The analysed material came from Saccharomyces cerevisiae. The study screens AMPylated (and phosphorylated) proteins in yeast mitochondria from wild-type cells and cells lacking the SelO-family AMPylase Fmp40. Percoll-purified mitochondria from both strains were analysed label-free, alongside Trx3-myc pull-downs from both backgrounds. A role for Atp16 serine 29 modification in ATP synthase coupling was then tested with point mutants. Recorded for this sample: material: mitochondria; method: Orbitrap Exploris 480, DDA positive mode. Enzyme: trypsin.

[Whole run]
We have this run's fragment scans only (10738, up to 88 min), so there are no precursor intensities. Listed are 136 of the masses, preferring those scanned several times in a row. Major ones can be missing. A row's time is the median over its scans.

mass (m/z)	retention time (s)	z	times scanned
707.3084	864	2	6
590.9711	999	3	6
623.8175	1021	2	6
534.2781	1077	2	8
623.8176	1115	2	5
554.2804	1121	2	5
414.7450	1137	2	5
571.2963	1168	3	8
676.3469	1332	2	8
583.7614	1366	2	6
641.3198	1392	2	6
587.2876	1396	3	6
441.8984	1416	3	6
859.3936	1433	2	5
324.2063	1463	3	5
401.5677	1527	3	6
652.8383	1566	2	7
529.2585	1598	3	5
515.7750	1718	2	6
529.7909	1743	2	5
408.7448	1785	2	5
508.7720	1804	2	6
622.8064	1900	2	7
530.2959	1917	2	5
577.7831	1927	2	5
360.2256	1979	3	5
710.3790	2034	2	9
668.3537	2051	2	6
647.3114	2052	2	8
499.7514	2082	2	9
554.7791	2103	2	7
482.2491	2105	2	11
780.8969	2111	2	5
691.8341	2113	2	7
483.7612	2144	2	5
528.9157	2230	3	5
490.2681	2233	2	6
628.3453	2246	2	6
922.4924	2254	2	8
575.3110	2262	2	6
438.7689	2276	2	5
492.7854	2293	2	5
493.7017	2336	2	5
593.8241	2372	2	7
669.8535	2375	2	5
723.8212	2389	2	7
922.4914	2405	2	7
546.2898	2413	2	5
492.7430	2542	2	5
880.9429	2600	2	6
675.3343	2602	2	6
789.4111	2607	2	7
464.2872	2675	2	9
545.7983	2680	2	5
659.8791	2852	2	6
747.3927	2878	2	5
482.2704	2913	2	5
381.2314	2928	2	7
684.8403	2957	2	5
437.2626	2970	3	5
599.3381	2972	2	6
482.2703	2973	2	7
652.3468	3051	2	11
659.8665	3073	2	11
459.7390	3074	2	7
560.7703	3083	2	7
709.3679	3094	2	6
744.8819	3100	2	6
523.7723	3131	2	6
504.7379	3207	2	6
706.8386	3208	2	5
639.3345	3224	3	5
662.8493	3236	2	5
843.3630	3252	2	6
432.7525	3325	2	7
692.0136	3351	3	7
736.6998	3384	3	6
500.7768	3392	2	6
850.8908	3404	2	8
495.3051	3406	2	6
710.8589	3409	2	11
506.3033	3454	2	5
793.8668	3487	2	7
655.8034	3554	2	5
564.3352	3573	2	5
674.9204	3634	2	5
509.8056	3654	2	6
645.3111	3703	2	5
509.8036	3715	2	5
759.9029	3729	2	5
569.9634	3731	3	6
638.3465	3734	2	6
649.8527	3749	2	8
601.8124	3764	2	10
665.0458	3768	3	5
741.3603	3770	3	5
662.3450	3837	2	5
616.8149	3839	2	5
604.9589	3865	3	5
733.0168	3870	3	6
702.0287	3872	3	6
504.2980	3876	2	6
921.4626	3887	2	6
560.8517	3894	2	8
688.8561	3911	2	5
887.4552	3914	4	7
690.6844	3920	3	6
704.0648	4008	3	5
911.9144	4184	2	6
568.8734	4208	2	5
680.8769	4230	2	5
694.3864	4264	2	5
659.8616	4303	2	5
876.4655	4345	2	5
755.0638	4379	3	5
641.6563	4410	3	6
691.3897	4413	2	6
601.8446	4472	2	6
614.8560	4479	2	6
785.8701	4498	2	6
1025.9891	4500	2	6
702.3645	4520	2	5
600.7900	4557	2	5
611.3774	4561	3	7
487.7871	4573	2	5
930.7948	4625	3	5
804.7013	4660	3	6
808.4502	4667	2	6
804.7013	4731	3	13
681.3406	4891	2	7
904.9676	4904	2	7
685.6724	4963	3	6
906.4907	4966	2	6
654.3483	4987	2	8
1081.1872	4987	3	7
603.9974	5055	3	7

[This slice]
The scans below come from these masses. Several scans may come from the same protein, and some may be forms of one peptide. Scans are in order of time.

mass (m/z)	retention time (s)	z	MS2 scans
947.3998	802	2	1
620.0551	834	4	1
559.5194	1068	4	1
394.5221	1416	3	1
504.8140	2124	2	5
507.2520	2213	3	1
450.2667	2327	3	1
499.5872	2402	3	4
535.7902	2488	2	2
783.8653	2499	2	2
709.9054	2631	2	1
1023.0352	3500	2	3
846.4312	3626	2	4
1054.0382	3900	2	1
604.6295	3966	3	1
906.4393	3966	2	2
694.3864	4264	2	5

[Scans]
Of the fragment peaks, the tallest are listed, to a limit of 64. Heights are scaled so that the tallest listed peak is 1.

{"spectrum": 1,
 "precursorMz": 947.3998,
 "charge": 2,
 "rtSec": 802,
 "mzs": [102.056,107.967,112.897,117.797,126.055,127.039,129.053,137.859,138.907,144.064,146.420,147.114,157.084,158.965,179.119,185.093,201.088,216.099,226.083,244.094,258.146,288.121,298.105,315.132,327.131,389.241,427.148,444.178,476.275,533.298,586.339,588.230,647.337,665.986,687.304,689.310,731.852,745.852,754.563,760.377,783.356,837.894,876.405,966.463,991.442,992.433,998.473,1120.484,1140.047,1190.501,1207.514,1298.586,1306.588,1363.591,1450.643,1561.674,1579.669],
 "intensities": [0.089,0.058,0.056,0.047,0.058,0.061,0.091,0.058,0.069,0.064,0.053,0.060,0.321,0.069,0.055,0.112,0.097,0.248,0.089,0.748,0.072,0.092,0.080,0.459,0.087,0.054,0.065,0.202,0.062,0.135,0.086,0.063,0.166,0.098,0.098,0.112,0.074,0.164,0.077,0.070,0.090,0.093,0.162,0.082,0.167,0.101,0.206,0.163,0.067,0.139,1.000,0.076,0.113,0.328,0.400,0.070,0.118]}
Candidate: NEAESGVSEDNDNGSLEK
P(correct): 99%
Source protein: Peroxisomal membrane protein PEX30 (PEX30, Q06169)
Matched peaks:
147.11: y1
389.24: y3
476.28: y4
533.30: y5
647.34: y6
876.41: y8
991.44: y9
1120.48: y10
1207.51: y11
1306.59: y12
1363.59: y13
1450.64: y14
1579.67: y15
244.09: b2
315.13: b3
444.18: b4
588.23: b6
687.30: b7
258.15: y2-H2O
1190.50: y11-NH3
1561.67: y15-H2O
226.08: b2-H2O
298.11: b3-NH3
427.15: b4-NH3
216.10: a2
201.09: int(EA)
288.12: int(AES)
102.06: imm. E

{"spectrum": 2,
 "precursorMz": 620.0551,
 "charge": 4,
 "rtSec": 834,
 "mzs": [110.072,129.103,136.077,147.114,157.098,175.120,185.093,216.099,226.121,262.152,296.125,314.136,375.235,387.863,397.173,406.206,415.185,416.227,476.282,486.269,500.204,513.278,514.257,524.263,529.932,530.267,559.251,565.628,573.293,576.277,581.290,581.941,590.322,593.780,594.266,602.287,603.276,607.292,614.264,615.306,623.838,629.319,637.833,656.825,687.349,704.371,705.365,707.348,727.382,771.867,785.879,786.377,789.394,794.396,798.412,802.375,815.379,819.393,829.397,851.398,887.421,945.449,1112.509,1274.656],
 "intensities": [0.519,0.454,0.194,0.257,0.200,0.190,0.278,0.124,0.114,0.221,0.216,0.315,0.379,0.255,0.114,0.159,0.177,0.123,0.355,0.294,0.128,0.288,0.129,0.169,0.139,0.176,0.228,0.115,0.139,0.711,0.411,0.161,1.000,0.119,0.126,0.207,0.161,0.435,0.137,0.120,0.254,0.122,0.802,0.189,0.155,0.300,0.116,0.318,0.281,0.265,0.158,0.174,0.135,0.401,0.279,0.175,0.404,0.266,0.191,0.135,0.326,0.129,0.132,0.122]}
Candidate: NKKDPEPTHNIPTDADNNTLSR
P(correct): 95%
Source protein: Uncharacterized protein YML020W (YML020W, Q03722)
Matched peaks:
175.12: y1
262.15: y2
375.24: y3
476.28: y4
590.32: y5
704.37: y6
819.39: y7
602.29: y11 2+
486.27: b4
524.26: b9 2+
581.29: b10 2+
387.86: b10 3+
1274.66: b11
637.83: b11 2+
794.40: b14 2+
529.93: b14 3+
887.42: b16 2+
573.29: y5-NH3
687.35: y6-NH3
802.38: y7-NH3
593.78: y11-NH3 2+
226.12: b2-NH3
629.32: b11-NH3 2+
785.88: b14-NH3 2+
216.10: int(NT)
296.13: int(PTD-H2O)
314.14: int(PTD)
500.20: int(PTDAD)
110.07: imm. H
530.27: b14 3+ iso1
786.38: b14-NH3 2+ iso1

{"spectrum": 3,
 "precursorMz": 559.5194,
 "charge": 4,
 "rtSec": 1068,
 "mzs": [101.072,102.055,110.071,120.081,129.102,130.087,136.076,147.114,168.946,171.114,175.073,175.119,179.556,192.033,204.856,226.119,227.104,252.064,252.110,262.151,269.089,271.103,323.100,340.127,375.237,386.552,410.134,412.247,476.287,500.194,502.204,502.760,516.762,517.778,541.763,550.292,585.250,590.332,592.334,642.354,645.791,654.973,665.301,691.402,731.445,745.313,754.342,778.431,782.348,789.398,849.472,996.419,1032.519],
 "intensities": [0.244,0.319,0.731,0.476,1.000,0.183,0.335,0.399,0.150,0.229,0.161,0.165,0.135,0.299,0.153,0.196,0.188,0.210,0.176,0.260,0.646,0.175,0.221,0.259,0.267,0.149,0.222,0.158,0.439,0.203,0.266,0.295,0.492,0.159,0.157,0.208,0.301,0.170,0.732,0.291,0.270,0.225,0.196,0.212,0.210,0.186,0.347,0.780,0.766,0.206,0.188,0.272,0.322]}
Relative to scan 2, this peptide measures about 242.14 Da lighter. Recurring here: that scan's y1, y2, y3, y4 and y5. Shifted by that mass, divided by the ion's charge: that scan's b11 to 1032.52 (b9 here), b11 2+ to 516.76 (b9 2+ here).
Candidate: KDPEPTHNIPTDADNNTLSR
P(correct): 90%
Source protein: Uncharacterized protein YML020W (YML020W, Q03722)
Matched peaks:
175.12: y1
262.15: y2
375.24: y3
476.29: y4
590.33: y5
1032.52: b9
516.76: b9 2+
226.12: b2-H2O
227.10: b2-NH3
102.06: imm. E
110.07: imm. H

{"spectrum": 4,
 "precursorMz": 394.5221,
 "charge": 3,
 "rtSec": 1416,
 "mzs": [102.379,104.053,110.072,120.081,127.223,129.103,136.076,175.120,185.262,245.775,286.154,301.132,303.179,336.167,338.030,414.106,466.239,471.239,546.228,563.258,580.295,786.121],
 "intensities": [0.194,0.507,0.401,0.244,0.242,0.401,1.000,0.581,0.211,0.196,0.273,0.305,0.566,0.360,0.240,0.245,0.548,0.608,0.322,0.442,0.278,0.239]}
Candidate: YHLGMNYQR
P(correct): 99%
Source protein: 2-oxoglutarate dehydrogenase, mitochondrial (KGD1, P20967)
Matched peaks:
175.12: y1
303.18: y2
466.24: y3
580.30: y4
301.13: b2
471.24: b4
286.15: y2-NH3
563.26: y4-NH3
104.05: imm. M
110.07: imm. H
136.08: imm. Y

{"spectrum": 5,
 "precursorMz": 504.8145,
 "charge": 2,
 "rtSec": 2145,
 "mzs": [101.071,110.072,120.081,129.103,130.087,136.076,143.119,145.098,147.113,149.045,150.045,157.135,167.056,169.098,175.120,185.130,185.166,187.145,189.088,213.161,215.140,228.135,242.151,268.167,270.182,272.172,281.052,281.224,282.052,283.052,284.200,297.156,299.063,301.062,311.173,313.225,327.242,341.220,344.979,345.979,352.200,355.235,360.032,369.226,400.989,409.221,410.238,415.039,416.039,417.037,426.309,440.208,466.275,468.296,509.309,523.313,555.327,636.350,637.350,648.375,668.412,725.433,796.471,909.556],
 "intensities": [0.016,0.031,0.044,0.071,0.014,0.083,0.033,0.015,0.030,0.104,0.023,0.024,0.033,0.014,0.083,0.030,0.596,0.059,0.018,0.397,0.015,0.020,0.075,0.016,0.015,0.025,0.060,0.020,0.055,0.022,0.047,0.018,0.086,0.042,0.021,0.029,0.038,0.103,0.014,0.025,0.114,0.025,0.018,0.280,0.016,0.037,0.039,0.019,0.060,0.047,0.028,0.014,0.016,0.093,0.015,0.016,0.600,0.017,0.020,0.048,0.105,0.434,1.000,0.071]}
Candidate: VLAGISVPPR
P(correct): 99%
Source protein: Threonine dehydratase, mitochondrial (ILV1, P00927)
Matched peaks:
175.12: y1
272.17: y2
369.23: y3
468.30: y4
555.33: y5
668.41: y6
725.43: y7
796.47: y8
909.56: y9
213.16: b2
284.20: b3
341.22: b4
352.20: y3-NH3
185.17: a2
313.23: a4
157.14: int(LA-CO)
185.13: int(LA)
242.15: int(LAG)
355.24: int(LAGI)

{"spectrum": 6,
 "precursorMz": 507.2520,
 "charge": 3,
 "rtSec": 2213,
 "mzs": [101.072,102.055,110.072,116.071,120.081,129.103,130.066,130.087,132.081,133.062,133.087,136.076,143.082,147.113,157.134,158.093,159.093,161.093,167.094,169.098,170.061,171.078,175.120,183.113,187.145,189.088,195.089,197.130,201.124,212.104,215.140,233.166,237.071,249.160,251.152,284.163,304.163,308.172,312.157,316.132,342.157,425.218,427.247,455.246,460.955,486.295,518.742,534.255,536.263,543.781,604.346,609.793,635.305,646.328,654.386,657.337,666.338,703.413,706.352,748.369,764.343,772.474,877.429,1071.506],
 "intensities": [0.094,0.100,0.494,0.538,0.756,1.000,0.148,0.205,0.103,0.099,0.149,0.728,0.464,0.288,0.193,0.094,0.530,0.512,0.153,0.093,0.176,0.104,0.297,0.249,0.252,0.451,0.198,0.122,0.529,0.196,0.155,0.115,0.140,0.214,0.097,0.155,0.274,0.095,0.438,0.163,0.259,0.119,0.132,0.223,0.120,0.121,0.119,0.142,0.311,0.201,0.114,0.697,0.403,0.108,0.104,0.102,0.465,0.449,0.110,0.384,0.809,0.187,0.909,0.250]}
Candidate: STLFGHLETTEER
P(correct): 99%
Source protein: Translation initiation factor eIF2B subunit delta (GCD2, P12754)
Matched peaks:
175.12: y1
304.16: y2
534.26: y4
635.31: y5
764.34: y6
877.43: y7
1071.51: y9
536.26: y9 2+
609.79: y10 2+
666.34: y11 2+
189.09: b2
158.09: y1-NH3
657.34: y11-H2O 2+
171.08: b2-H2O
284.16: b3-H2O
161.09: a2
167.09: int(GH-CO)
187.15: int(TL-CO)
195.09: int(GH)
197.13: int(TL-H2O)
215.14: int(TL)
251.15: int(HL)
308.17: int(GHL)
342.16: int(FGH)
455.25: int(LFGH)
102.06: imm. E
110.07: imm. H
120.08: imm. F

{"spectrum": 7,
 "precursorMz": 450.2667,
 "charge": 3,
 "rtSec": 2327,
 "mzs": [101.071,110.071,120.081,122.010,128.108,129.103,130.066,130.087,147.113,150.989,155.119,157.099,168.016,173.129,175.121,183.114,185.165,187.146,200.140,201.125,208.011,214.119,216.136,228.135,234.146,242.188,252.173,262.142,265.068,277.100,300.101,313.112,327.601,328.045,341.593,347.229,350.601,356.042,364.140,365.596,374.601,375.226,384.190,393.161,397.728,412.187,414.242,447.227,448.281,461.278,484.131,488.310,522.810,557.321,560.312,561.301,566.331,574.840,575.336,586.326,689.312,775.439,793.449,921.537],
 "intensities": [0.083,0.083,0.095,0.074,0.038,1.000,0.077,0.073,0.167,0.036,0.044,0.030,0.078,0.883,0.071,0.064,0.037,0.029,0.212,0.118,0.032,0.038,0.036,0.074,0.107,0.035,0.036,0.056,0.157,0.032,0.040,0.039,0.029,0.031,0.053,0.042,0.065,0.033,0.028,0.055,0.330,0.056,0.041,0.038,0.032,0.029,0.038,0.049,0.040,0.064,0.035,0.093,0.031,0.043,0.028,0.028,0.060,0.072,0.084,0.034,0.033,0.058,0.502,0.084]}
Candidate: TVNLKPTFTLSK
P(correct): 99%
Source protein: Diacylglycerol O-acyltransferase 1 (DGA1, Q08650)
Matched peaks:
147.11: y1
234.15: y2
347.23: y3
448.28: y4
793.45: y7
921.54: y8
461.28: y8 2+
574.84: y10 2+
201.13: b2
129.10: y1-H2O
130.09: y1-NH3
216.14: y2-H2O
775.44: y7-H2O
566.33: y10-NH3 2+
183.11: b2-H2O
173.13: a2
447.23: int(PTFT)
560.31: int(PTFTL)
120.08: imm. F
575.34: y10 2+ iso1

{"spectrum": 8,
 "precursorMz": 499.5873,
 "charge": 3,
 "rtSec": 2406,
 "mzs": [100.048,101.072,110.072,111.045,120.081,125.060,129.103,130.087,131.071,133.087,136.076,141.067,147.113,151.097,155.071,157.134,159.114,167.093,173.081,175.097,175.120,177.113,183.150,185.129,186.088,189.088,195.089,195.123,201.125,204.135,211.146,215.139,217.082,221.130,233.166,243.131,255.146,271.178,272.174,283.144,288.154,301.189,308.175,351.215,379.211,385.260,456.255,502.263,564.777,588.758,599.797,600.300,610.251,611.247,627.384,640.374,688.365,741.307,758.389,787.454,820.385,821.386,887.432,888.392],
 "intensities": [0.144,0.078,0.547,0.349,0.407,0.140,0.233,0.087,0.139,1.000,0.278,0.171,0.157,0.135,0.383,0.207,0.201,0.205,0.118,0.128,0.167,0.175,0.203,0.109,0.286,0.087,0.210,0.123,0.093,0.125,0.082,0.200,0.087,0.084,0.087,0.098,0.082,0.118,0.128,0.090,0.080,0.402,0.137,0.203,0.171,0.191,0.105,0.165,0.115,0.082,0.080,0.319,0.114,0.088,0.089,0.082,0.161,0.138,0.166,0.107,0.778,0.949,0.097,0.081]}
Candidate: GGAIALGHPLGC(+45.99)TGAR
P(correct): 90%
Source protein: 3-ketoacyl-CoA thiolase, peroxisomal (POT1, P27796)
Matched peaks:
175.12: y1
610.25: y6
820.39: y8
599.80: y12 2+
186.09: b3
110.07: imm. H

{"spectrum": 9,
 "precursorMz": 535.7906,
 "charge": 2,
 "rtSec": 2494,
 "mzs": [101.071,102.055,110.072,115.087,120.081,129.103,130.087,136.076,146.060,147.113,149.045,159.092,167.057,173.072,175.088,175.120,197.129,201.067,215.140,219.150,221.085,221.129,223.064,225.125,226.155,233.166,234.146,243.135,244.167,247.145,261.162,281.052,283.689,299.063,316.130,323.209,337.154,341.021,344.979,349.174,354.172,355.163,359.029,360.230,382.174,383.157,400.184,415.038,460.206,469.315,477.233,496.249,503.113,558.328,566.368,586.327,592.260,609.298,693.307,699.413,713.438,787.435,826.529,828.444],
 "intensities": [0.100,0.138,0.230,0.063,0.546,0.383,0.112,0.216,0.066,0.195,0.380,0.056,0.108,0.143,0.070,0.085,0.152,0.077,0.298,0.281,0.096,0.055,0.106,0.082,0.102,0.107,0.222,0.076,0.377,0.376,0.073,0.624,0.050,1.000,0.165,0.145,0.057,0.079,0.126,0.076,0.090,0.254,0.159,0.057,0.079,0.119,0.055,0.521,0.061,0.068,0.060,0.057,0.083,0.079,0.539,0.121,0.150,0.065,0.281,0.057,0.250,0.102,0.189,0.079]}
Candidate: EIC(+45.99)LKYKK
P(correct): 80%
Source protein: Sporulation-specific protein 21 (SPO21, Q12411), if the peptide is right
Matched peaks:
147.11: y1
566.37: y4
283.69: y4 2+
828.44: y6
243.14: b2
129.10: y1-H2O
130.09: y1-NH3
225.13: b2-H2O
102.06: a1
215.14: a2
136.08: imm. Y

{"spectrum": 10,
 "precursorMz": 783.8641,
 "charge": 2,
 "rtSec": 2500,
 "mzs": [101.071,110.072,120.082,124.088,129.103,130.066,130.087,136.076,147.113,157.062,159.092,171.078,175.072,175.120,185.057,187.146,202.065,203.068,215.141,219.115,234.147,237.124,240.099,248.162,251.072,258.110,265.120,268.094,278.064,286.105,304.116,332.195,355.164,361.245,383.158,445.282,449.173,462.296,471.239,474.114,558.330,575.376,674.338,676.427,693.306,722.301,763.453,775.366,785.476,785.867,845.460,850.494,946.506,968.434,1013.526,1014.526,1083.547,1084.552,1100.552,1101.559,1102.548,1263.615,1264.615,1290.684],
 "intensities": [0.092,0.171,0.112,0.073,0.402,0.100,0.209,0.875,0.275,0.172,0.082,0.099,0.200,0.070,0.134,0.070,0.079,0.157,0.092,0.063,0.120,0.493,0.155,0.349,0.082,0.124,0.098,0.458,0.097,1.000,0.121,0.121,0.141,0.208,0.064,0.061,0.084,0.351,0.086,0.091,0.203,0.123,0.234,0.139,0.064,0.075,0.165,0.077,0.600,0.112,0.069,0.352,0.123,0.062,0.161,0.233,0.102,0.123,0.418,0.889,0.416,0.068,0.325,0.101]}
Candidate: QC(+45.99)SSGLTAVNDIANK
P(correct): 90%
Source protein: 3-ketoacyl-CoA thiolase, peroxisomal (POT1, P27796)
Matched peaks:
147.11: y1
332.20: y3
445.28: y4
278.06: b2
129.10: y1-H2O
130.09: y1-NH3
101.07: a1
775.37: prec-NH3 2+

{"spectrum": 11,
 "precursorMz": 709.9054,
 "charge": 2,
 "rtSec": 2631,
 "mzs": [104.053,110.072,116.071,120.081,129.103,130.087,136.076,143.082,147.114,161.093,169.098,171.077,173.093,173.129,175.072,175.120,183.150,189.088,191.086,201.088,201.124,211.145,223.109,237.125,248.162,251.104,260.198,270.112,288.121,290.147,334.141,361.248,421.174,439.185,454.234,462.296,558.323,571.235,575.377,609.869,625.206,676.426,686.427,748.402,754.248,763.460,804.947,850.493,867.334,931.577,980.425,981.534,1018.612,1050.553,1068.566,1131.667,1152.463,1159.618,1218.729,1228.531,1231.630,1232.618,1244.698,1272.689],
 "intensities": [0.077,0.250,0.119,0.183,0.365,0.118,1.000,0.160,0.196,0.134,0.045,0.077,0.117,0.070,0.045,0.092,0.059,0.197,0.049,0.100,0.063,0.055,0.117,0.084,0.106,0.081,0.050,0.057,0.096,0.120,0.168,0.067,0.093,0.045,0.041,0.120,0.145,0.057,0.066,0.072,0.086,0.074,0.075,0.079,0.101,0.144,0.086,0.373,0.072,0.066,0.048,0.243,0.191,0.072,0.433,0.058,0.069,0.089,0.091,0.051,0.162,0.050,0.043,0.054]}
Candidate: AESLSSIRPAFIK
P(correct): 99%
Source protein: 3-ketoacyl-CoA thiolase, peroxisomal (POT1, P27796)
Matched peaks:
147.11: y1
260.20: y2
931.58: y8
1018.61: y9
1218.73: y11
609.87: y11 2+
201.09: b2
288.12: b3
1159.62: b11
1272.69: b12
129.10: y1-H2O
130.09: y1-NH3
270.11: b3-H2O
173.09: a2
120.08: imm. F

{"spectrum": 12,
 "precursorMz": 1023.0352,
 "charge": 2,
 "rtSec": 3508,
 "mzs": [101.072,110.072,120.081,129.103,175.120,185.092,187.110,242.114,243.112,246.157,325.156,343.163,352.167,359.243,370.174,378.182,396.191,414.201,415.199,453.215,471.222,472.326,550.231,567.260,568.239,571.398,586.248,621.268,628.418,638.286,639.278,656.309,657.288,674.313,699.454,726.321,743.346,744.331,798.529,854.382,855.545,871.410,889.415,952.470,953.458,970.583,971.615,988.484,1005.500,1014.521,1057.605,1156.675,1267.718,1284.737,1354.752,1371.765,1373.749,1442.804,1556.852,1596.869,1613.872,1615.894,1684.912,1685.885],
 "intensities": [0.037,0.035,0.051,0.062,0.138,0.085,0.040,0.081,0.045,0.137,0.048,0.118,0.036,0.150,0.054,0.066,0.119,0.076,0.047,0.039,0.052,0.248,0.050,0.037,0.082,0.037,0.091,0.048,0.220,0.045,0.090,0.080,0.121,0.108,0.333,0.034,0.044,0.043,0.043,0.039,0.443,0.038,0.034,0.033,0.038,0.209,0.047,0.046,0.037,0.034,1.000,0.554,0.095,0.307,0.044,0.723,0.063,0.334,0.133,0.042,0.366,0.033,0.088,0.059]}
Candidate: GTTTAGNASQVSDGVAGVLLAR
P(correct): 99%
Source protein: 3-ketoacyl-CoA thiolase, peroxisomal (POT1, P27796)
Matched peaks:
175.12: y1
246.16: y2
359.24: y3
472.33: y4
571.40: y5
628.42: y6
699.45: y7
798.53: y8
855.55: y9
970.58: y10
1057.61: y11
1156.68: y12
1284.74: y13
1371.77: y14
1442.80: y15
1556.85: y16
1613.87: y17
1684.91: y18
674.31: b8
889.42: b10
988.48: b11
1267.72: y13-NH3
1354.75: y14-NH3
242.11: b3-H2O
343.16: b4-H2O
414.20: b5-H2O
471.22: b6-H2O
586.25: b7-NH3
656.31: b8-H2O
657.29: b8-NH3
743.35: b9-H2O
744.33: b9-NH3
1014.52: prec-NH3 2+
187.11: int(VS)
243.11: int(AGN)
101.07: imm. Q

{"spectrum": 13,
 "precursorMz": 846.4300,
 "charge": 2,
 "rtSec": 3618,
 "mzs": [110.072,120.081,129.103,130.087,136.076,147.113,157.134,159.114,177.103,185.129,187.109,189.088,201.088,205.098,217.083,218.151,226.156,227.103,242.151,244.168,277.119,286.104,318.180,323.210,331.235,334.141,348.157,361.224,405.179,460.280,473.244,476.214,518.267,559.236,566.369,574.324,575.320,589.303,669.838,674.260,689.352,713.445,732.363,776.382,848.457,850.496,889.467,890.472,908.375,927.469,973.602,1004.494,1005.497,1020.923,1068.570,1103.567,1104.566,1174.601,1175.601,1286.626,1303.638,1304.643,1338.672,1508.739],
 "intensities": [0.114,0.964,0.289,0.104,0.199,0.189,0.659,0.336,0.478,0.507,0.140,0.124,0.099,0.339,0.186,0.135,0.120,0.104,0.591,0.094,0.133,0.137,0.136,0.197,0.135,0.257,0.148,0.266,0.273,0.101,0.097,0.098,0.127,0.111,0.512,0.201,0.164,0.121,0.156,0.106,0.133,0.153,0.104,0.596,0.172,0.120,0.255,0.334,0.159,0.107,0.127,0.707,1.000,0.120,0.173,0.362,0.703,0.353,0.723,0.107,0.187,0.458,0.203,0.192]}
Candidate: ALGFEAVDISDNELAK
P(correct): 99%
Source protein: Threonine dehydratase, mitochondrial (ILV1, P00927)
Matched peaks:
147.11: y1
218.15: y2
331.24: y3
460.28: y4
574.32: y5
689.35: y6
776.38: y7
889.47: y8
1004.49: y9
1103.57: y10
1174.60: y11
1303.64: y12
185.13: b2
242.15: b3
518.27: b5
589.30: b6
129.10: y1-H2O
130.09: y1-NH3
1286.63: y12-NH3
157.13: a2
318.18: int(LGF)
334.14: int(GFE)
348.16: int(FEA)
405.18: int(GFEA)
120.08: imm. F

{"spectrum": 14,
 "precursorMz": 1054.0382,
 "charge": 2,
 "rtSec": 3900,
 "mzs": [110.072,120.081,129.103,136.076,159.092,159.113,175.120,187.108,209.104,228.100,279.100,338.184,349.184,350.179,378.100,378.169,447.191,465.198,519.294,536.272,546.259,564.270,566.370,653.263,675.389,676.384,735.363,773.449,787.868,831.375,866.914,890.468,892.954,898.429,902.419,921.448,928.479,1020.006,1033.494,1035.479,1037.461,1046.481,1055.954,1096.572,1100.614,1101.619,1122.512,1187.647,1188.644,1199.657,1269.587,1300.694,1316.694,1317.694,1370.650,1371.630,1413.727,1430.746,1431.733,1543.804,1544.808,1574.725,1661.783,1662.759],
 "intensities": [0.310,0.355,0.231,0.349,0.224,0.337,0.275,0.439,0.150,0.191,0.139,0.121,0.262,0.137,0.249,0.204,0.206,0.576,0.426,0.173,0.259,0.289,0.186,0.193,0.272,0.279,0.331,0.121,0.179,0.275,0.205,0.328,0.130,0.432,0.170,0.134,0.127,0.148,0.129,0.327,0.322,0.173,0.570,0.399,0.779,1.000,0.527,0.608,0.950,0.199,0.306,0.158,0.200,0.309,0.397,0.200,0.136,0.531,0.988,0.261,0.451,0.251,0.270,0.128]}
Candidate: SVYDVINESPISQGVGLSSR
P(correct): 99%
Source protein: Threonine dehydratase, mitochondrial (ILV1, P00927)
Matched peaks:
175.12: y1
349.18: y3
519.29: y5
675.39: y7
890.47: y9
1100.61: y11
1187.65: y12
1316.69: y13
1430.75: y14
1543.80: y15
187.11: b2
350.18: b3
465.20: b4
564.27: b5
1413.73: y14-NH3
447.19: b4-H2O
546.26: b5-H2O
902.42: b8-H2O
159.11: a2
536.27: a5
378.17: int(VYD)
136.08: imm. Y
1101.62: y11 iso1
1317.69: y13 iso1
1544.81: y15 iso1

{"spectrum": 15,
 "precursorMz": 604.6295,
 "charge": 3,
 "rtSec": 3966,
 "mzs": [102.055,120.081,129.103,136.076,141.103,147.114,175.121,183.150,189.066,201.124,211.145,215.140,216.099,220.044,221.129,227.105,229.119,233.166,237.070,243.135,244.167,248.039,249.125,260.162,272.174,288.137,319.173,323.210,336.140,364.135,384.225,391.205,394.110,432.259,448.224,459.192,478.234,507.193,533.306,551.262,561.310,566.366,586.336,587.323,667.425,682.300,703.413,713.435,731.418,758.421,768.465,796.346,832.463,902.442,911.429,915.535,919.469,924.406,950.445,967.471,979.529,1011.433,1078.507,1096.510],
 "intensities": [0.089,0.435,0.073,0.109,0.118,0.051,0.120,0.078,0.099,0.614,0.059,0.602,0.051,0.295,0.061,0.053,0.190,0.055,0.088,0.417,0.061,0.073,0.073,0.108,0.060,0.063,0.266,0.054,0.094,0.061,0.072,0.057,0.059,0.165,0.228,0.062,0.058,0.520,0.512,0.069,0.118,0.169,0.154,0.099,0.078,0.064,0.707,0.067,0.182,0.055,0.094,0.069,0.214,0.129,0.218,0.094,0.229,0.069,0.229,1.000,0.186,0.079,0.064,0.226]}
Candidate: NTYVPILSGANMNFDR
P(correct): 90%
Source protein: Threonine dehydratase, mitochondrial (ILV1, P00927)
Matched peaks:
175.12: y1
551.26: y4
682.30: y5
796.35: y6
924.41: y8
1011.43: y9
216.10: b2
478.23: b4
120.08: imm. F
136.08: imm. Y

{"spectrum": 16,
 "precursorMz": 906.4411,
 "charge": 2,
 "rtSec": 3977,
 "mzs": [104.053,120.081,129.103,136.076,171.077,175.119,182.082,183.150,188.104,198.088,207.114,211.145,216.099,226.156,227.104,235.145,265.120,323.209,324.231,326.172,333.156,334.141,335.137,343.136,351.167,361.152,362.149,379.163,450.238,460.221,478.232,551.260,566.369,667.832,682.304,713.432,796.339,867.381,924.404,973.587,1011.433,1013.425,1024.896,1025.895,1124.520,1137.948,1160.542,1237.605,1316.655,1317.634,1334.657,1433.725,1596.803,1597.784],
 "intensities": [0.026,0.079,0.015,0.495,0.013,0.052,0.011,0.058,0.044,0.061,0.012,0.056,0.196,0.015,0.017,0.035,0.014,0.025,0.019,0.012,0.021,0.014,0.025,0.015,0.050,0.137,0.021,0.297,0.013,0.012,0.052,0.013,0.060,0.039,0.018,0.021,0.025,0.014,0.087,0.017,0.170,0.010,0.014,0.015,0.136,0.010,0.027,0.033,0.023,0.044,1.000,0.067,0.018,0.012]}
Same neutral mass as scan 15, at another charge and at about the same time. Recurring here: that scan's b2, b4, y1, y4, y5, y6, y8 and y9.
Candidate: NTYVPILSGANMNFDR
P(correct): 99%
Source protein: Threonine dehydratase, mitochondrial (ILV1, P00927)
Matched peaks:
175.12: y1
551.26: y4
682.30: y5
796.34: y6
867.38: y7
924.40: y8
1011.43: y9
1124.52: y10
1237.61: y11
1334.66: y12
667.83: y12 2+
1433.73: y13
1596.80: y14
216.10: b2
379.16: b3
478.23: b4
1316.66: y12-H2O
1317.63: y12-NH3
198.09: b2-H2O
361.15: b3-H2O
460.22: b4-H2O
188.10: a2
351.17: a3
450.24: a4
183.15: int(PI-CO)
211.15: int(PI)
265.12: int(TY)
324.23: int(PIL)
104.05: imm. M
120.08: imm. F
136.08: imm. Y

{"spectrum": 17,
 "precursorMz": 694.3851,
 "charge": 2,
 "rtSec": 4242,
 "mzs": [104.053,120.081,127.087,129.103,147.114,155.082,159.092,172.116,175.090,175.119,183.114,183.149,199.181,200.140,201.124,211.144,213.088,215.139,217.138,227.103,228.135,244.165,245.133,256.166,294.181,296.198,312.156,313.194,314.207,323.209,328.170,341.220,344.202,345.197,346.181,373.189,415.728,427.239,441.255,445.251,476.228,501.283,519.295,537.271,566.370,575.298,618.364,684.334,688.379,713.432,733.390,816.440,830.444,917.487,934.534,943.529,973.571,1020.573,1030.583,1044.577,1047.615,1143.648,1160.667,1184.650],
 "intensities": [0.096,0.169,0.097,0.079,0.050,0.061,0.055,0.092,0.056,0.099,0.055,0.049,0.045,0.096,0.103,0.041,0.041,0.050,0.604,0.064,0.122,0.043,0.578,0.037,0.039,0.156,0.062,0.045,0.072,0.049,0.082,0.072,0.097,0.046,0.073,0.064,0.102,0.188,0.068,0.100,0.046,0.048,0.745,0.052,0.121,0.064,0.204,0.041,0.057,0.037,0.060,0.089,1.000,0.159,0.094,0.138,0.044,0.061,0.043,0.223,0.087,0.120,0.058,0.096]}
Candidate: MLVTLPDVPGAFK
P(correct): 99%
Source protein: Threonine dehydratase, mitochondrial (ILV1, P00927)
Matched peaks:
147.11: y1
294.18: y2
519.30: y5
618.36: y6
733.39: y7
830.44: y8
415.73: y8 2+
943.53: y9
1044.58: y10
1143.65: y11
245.13: b2
344.20: b3
445.25: b4
129.10: y1-H2O
427.24: b4-H2O
217.14: a2
127.09: int(PG-CO)
155.08: int(PG)
183.11: int(VT-H2O)
183.15: int(LP-CO)
201.12: int(VT)
211.14: int(LP)
213.09: int(PD)
215.14: int(TL)
296.20: int(LVT-H2O)
312.16: int(PDV)
314.21: int(LVT)
373.19: int(PGAF)
537.27: int(PDVPGA)
104.05: imm. M
120.08: imm. F

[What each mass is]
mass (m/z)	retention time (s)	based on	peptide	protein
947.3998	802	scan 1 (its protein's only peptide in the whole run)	NEAESGVSEDNDNGSLEK	PEX30 (rests on one peptide)
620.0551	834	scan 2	NKKDPEPTHNIPTDADNNTLSR	YML020W
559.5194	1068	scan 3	KDPEPTHNIPTDADNNTLSR	YML020W
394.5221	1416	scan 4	YHLGMNYQR	KGD1
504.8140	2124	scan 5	VLAGISVPPR	ILV1
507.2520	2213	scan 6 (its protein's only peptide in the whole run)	STLFGHLETTEER	GCD2 (rests on one peptide)
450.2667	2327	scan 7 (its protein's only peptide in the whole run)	TVNLKPTFTLSK	DGA1 (rests on one peptide)
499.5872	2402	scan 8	GGAIALGHPLGC(+45.99)TGAR	POT1
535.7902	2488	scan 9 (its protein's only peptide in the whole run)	EIC(+45.99)LKYKK (uncertain)	SPO21, if the peptide is right (rests on one peptide)
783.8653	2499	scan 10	QC(+45.99)SSGLTAVNDIANK	POT1
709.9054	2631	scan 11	AESLSSIRPAFIK	POT1
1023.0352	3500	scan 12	GTTTAGNASQVSDGVAGVLLAR	POT1
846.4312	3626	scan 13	ALGFEAVDISDNELAK	ILV1
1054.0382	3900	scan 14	SVYDVINESPISQGVGLSSR	ILV1
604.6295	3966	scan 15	NTYVPILSGANMNFDR	ILV1
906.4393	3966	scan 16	NTYVPILSGANMNFDR	ILV1
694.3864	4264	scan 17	MLVTLPDVPGAFK	ILV1

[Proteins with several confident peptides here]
- Scans 2 and 3: 2 peptides of Uncharacterized protein YML020W (YML020W, Q03722). These scans cover residues 130-151 of its 664 residues.
- Scans 5, 13, 14, 15, 16 and 17: 5 peptides of Threonine dehydratase, mitochondrial (ILV1, P00927). These scans cover residues 71-90, 362-377, 395-407, 463-478 and 536-545 of its 576 residues.
- Scans 8, 10, 11 and 12: 4 peptides of 3-ketoacyl-CoA thiolase, peroxisomal (POT1, P27796). These scans cover residues 124-138, 251-263, 266-287 and 368-383 of its 417 residues.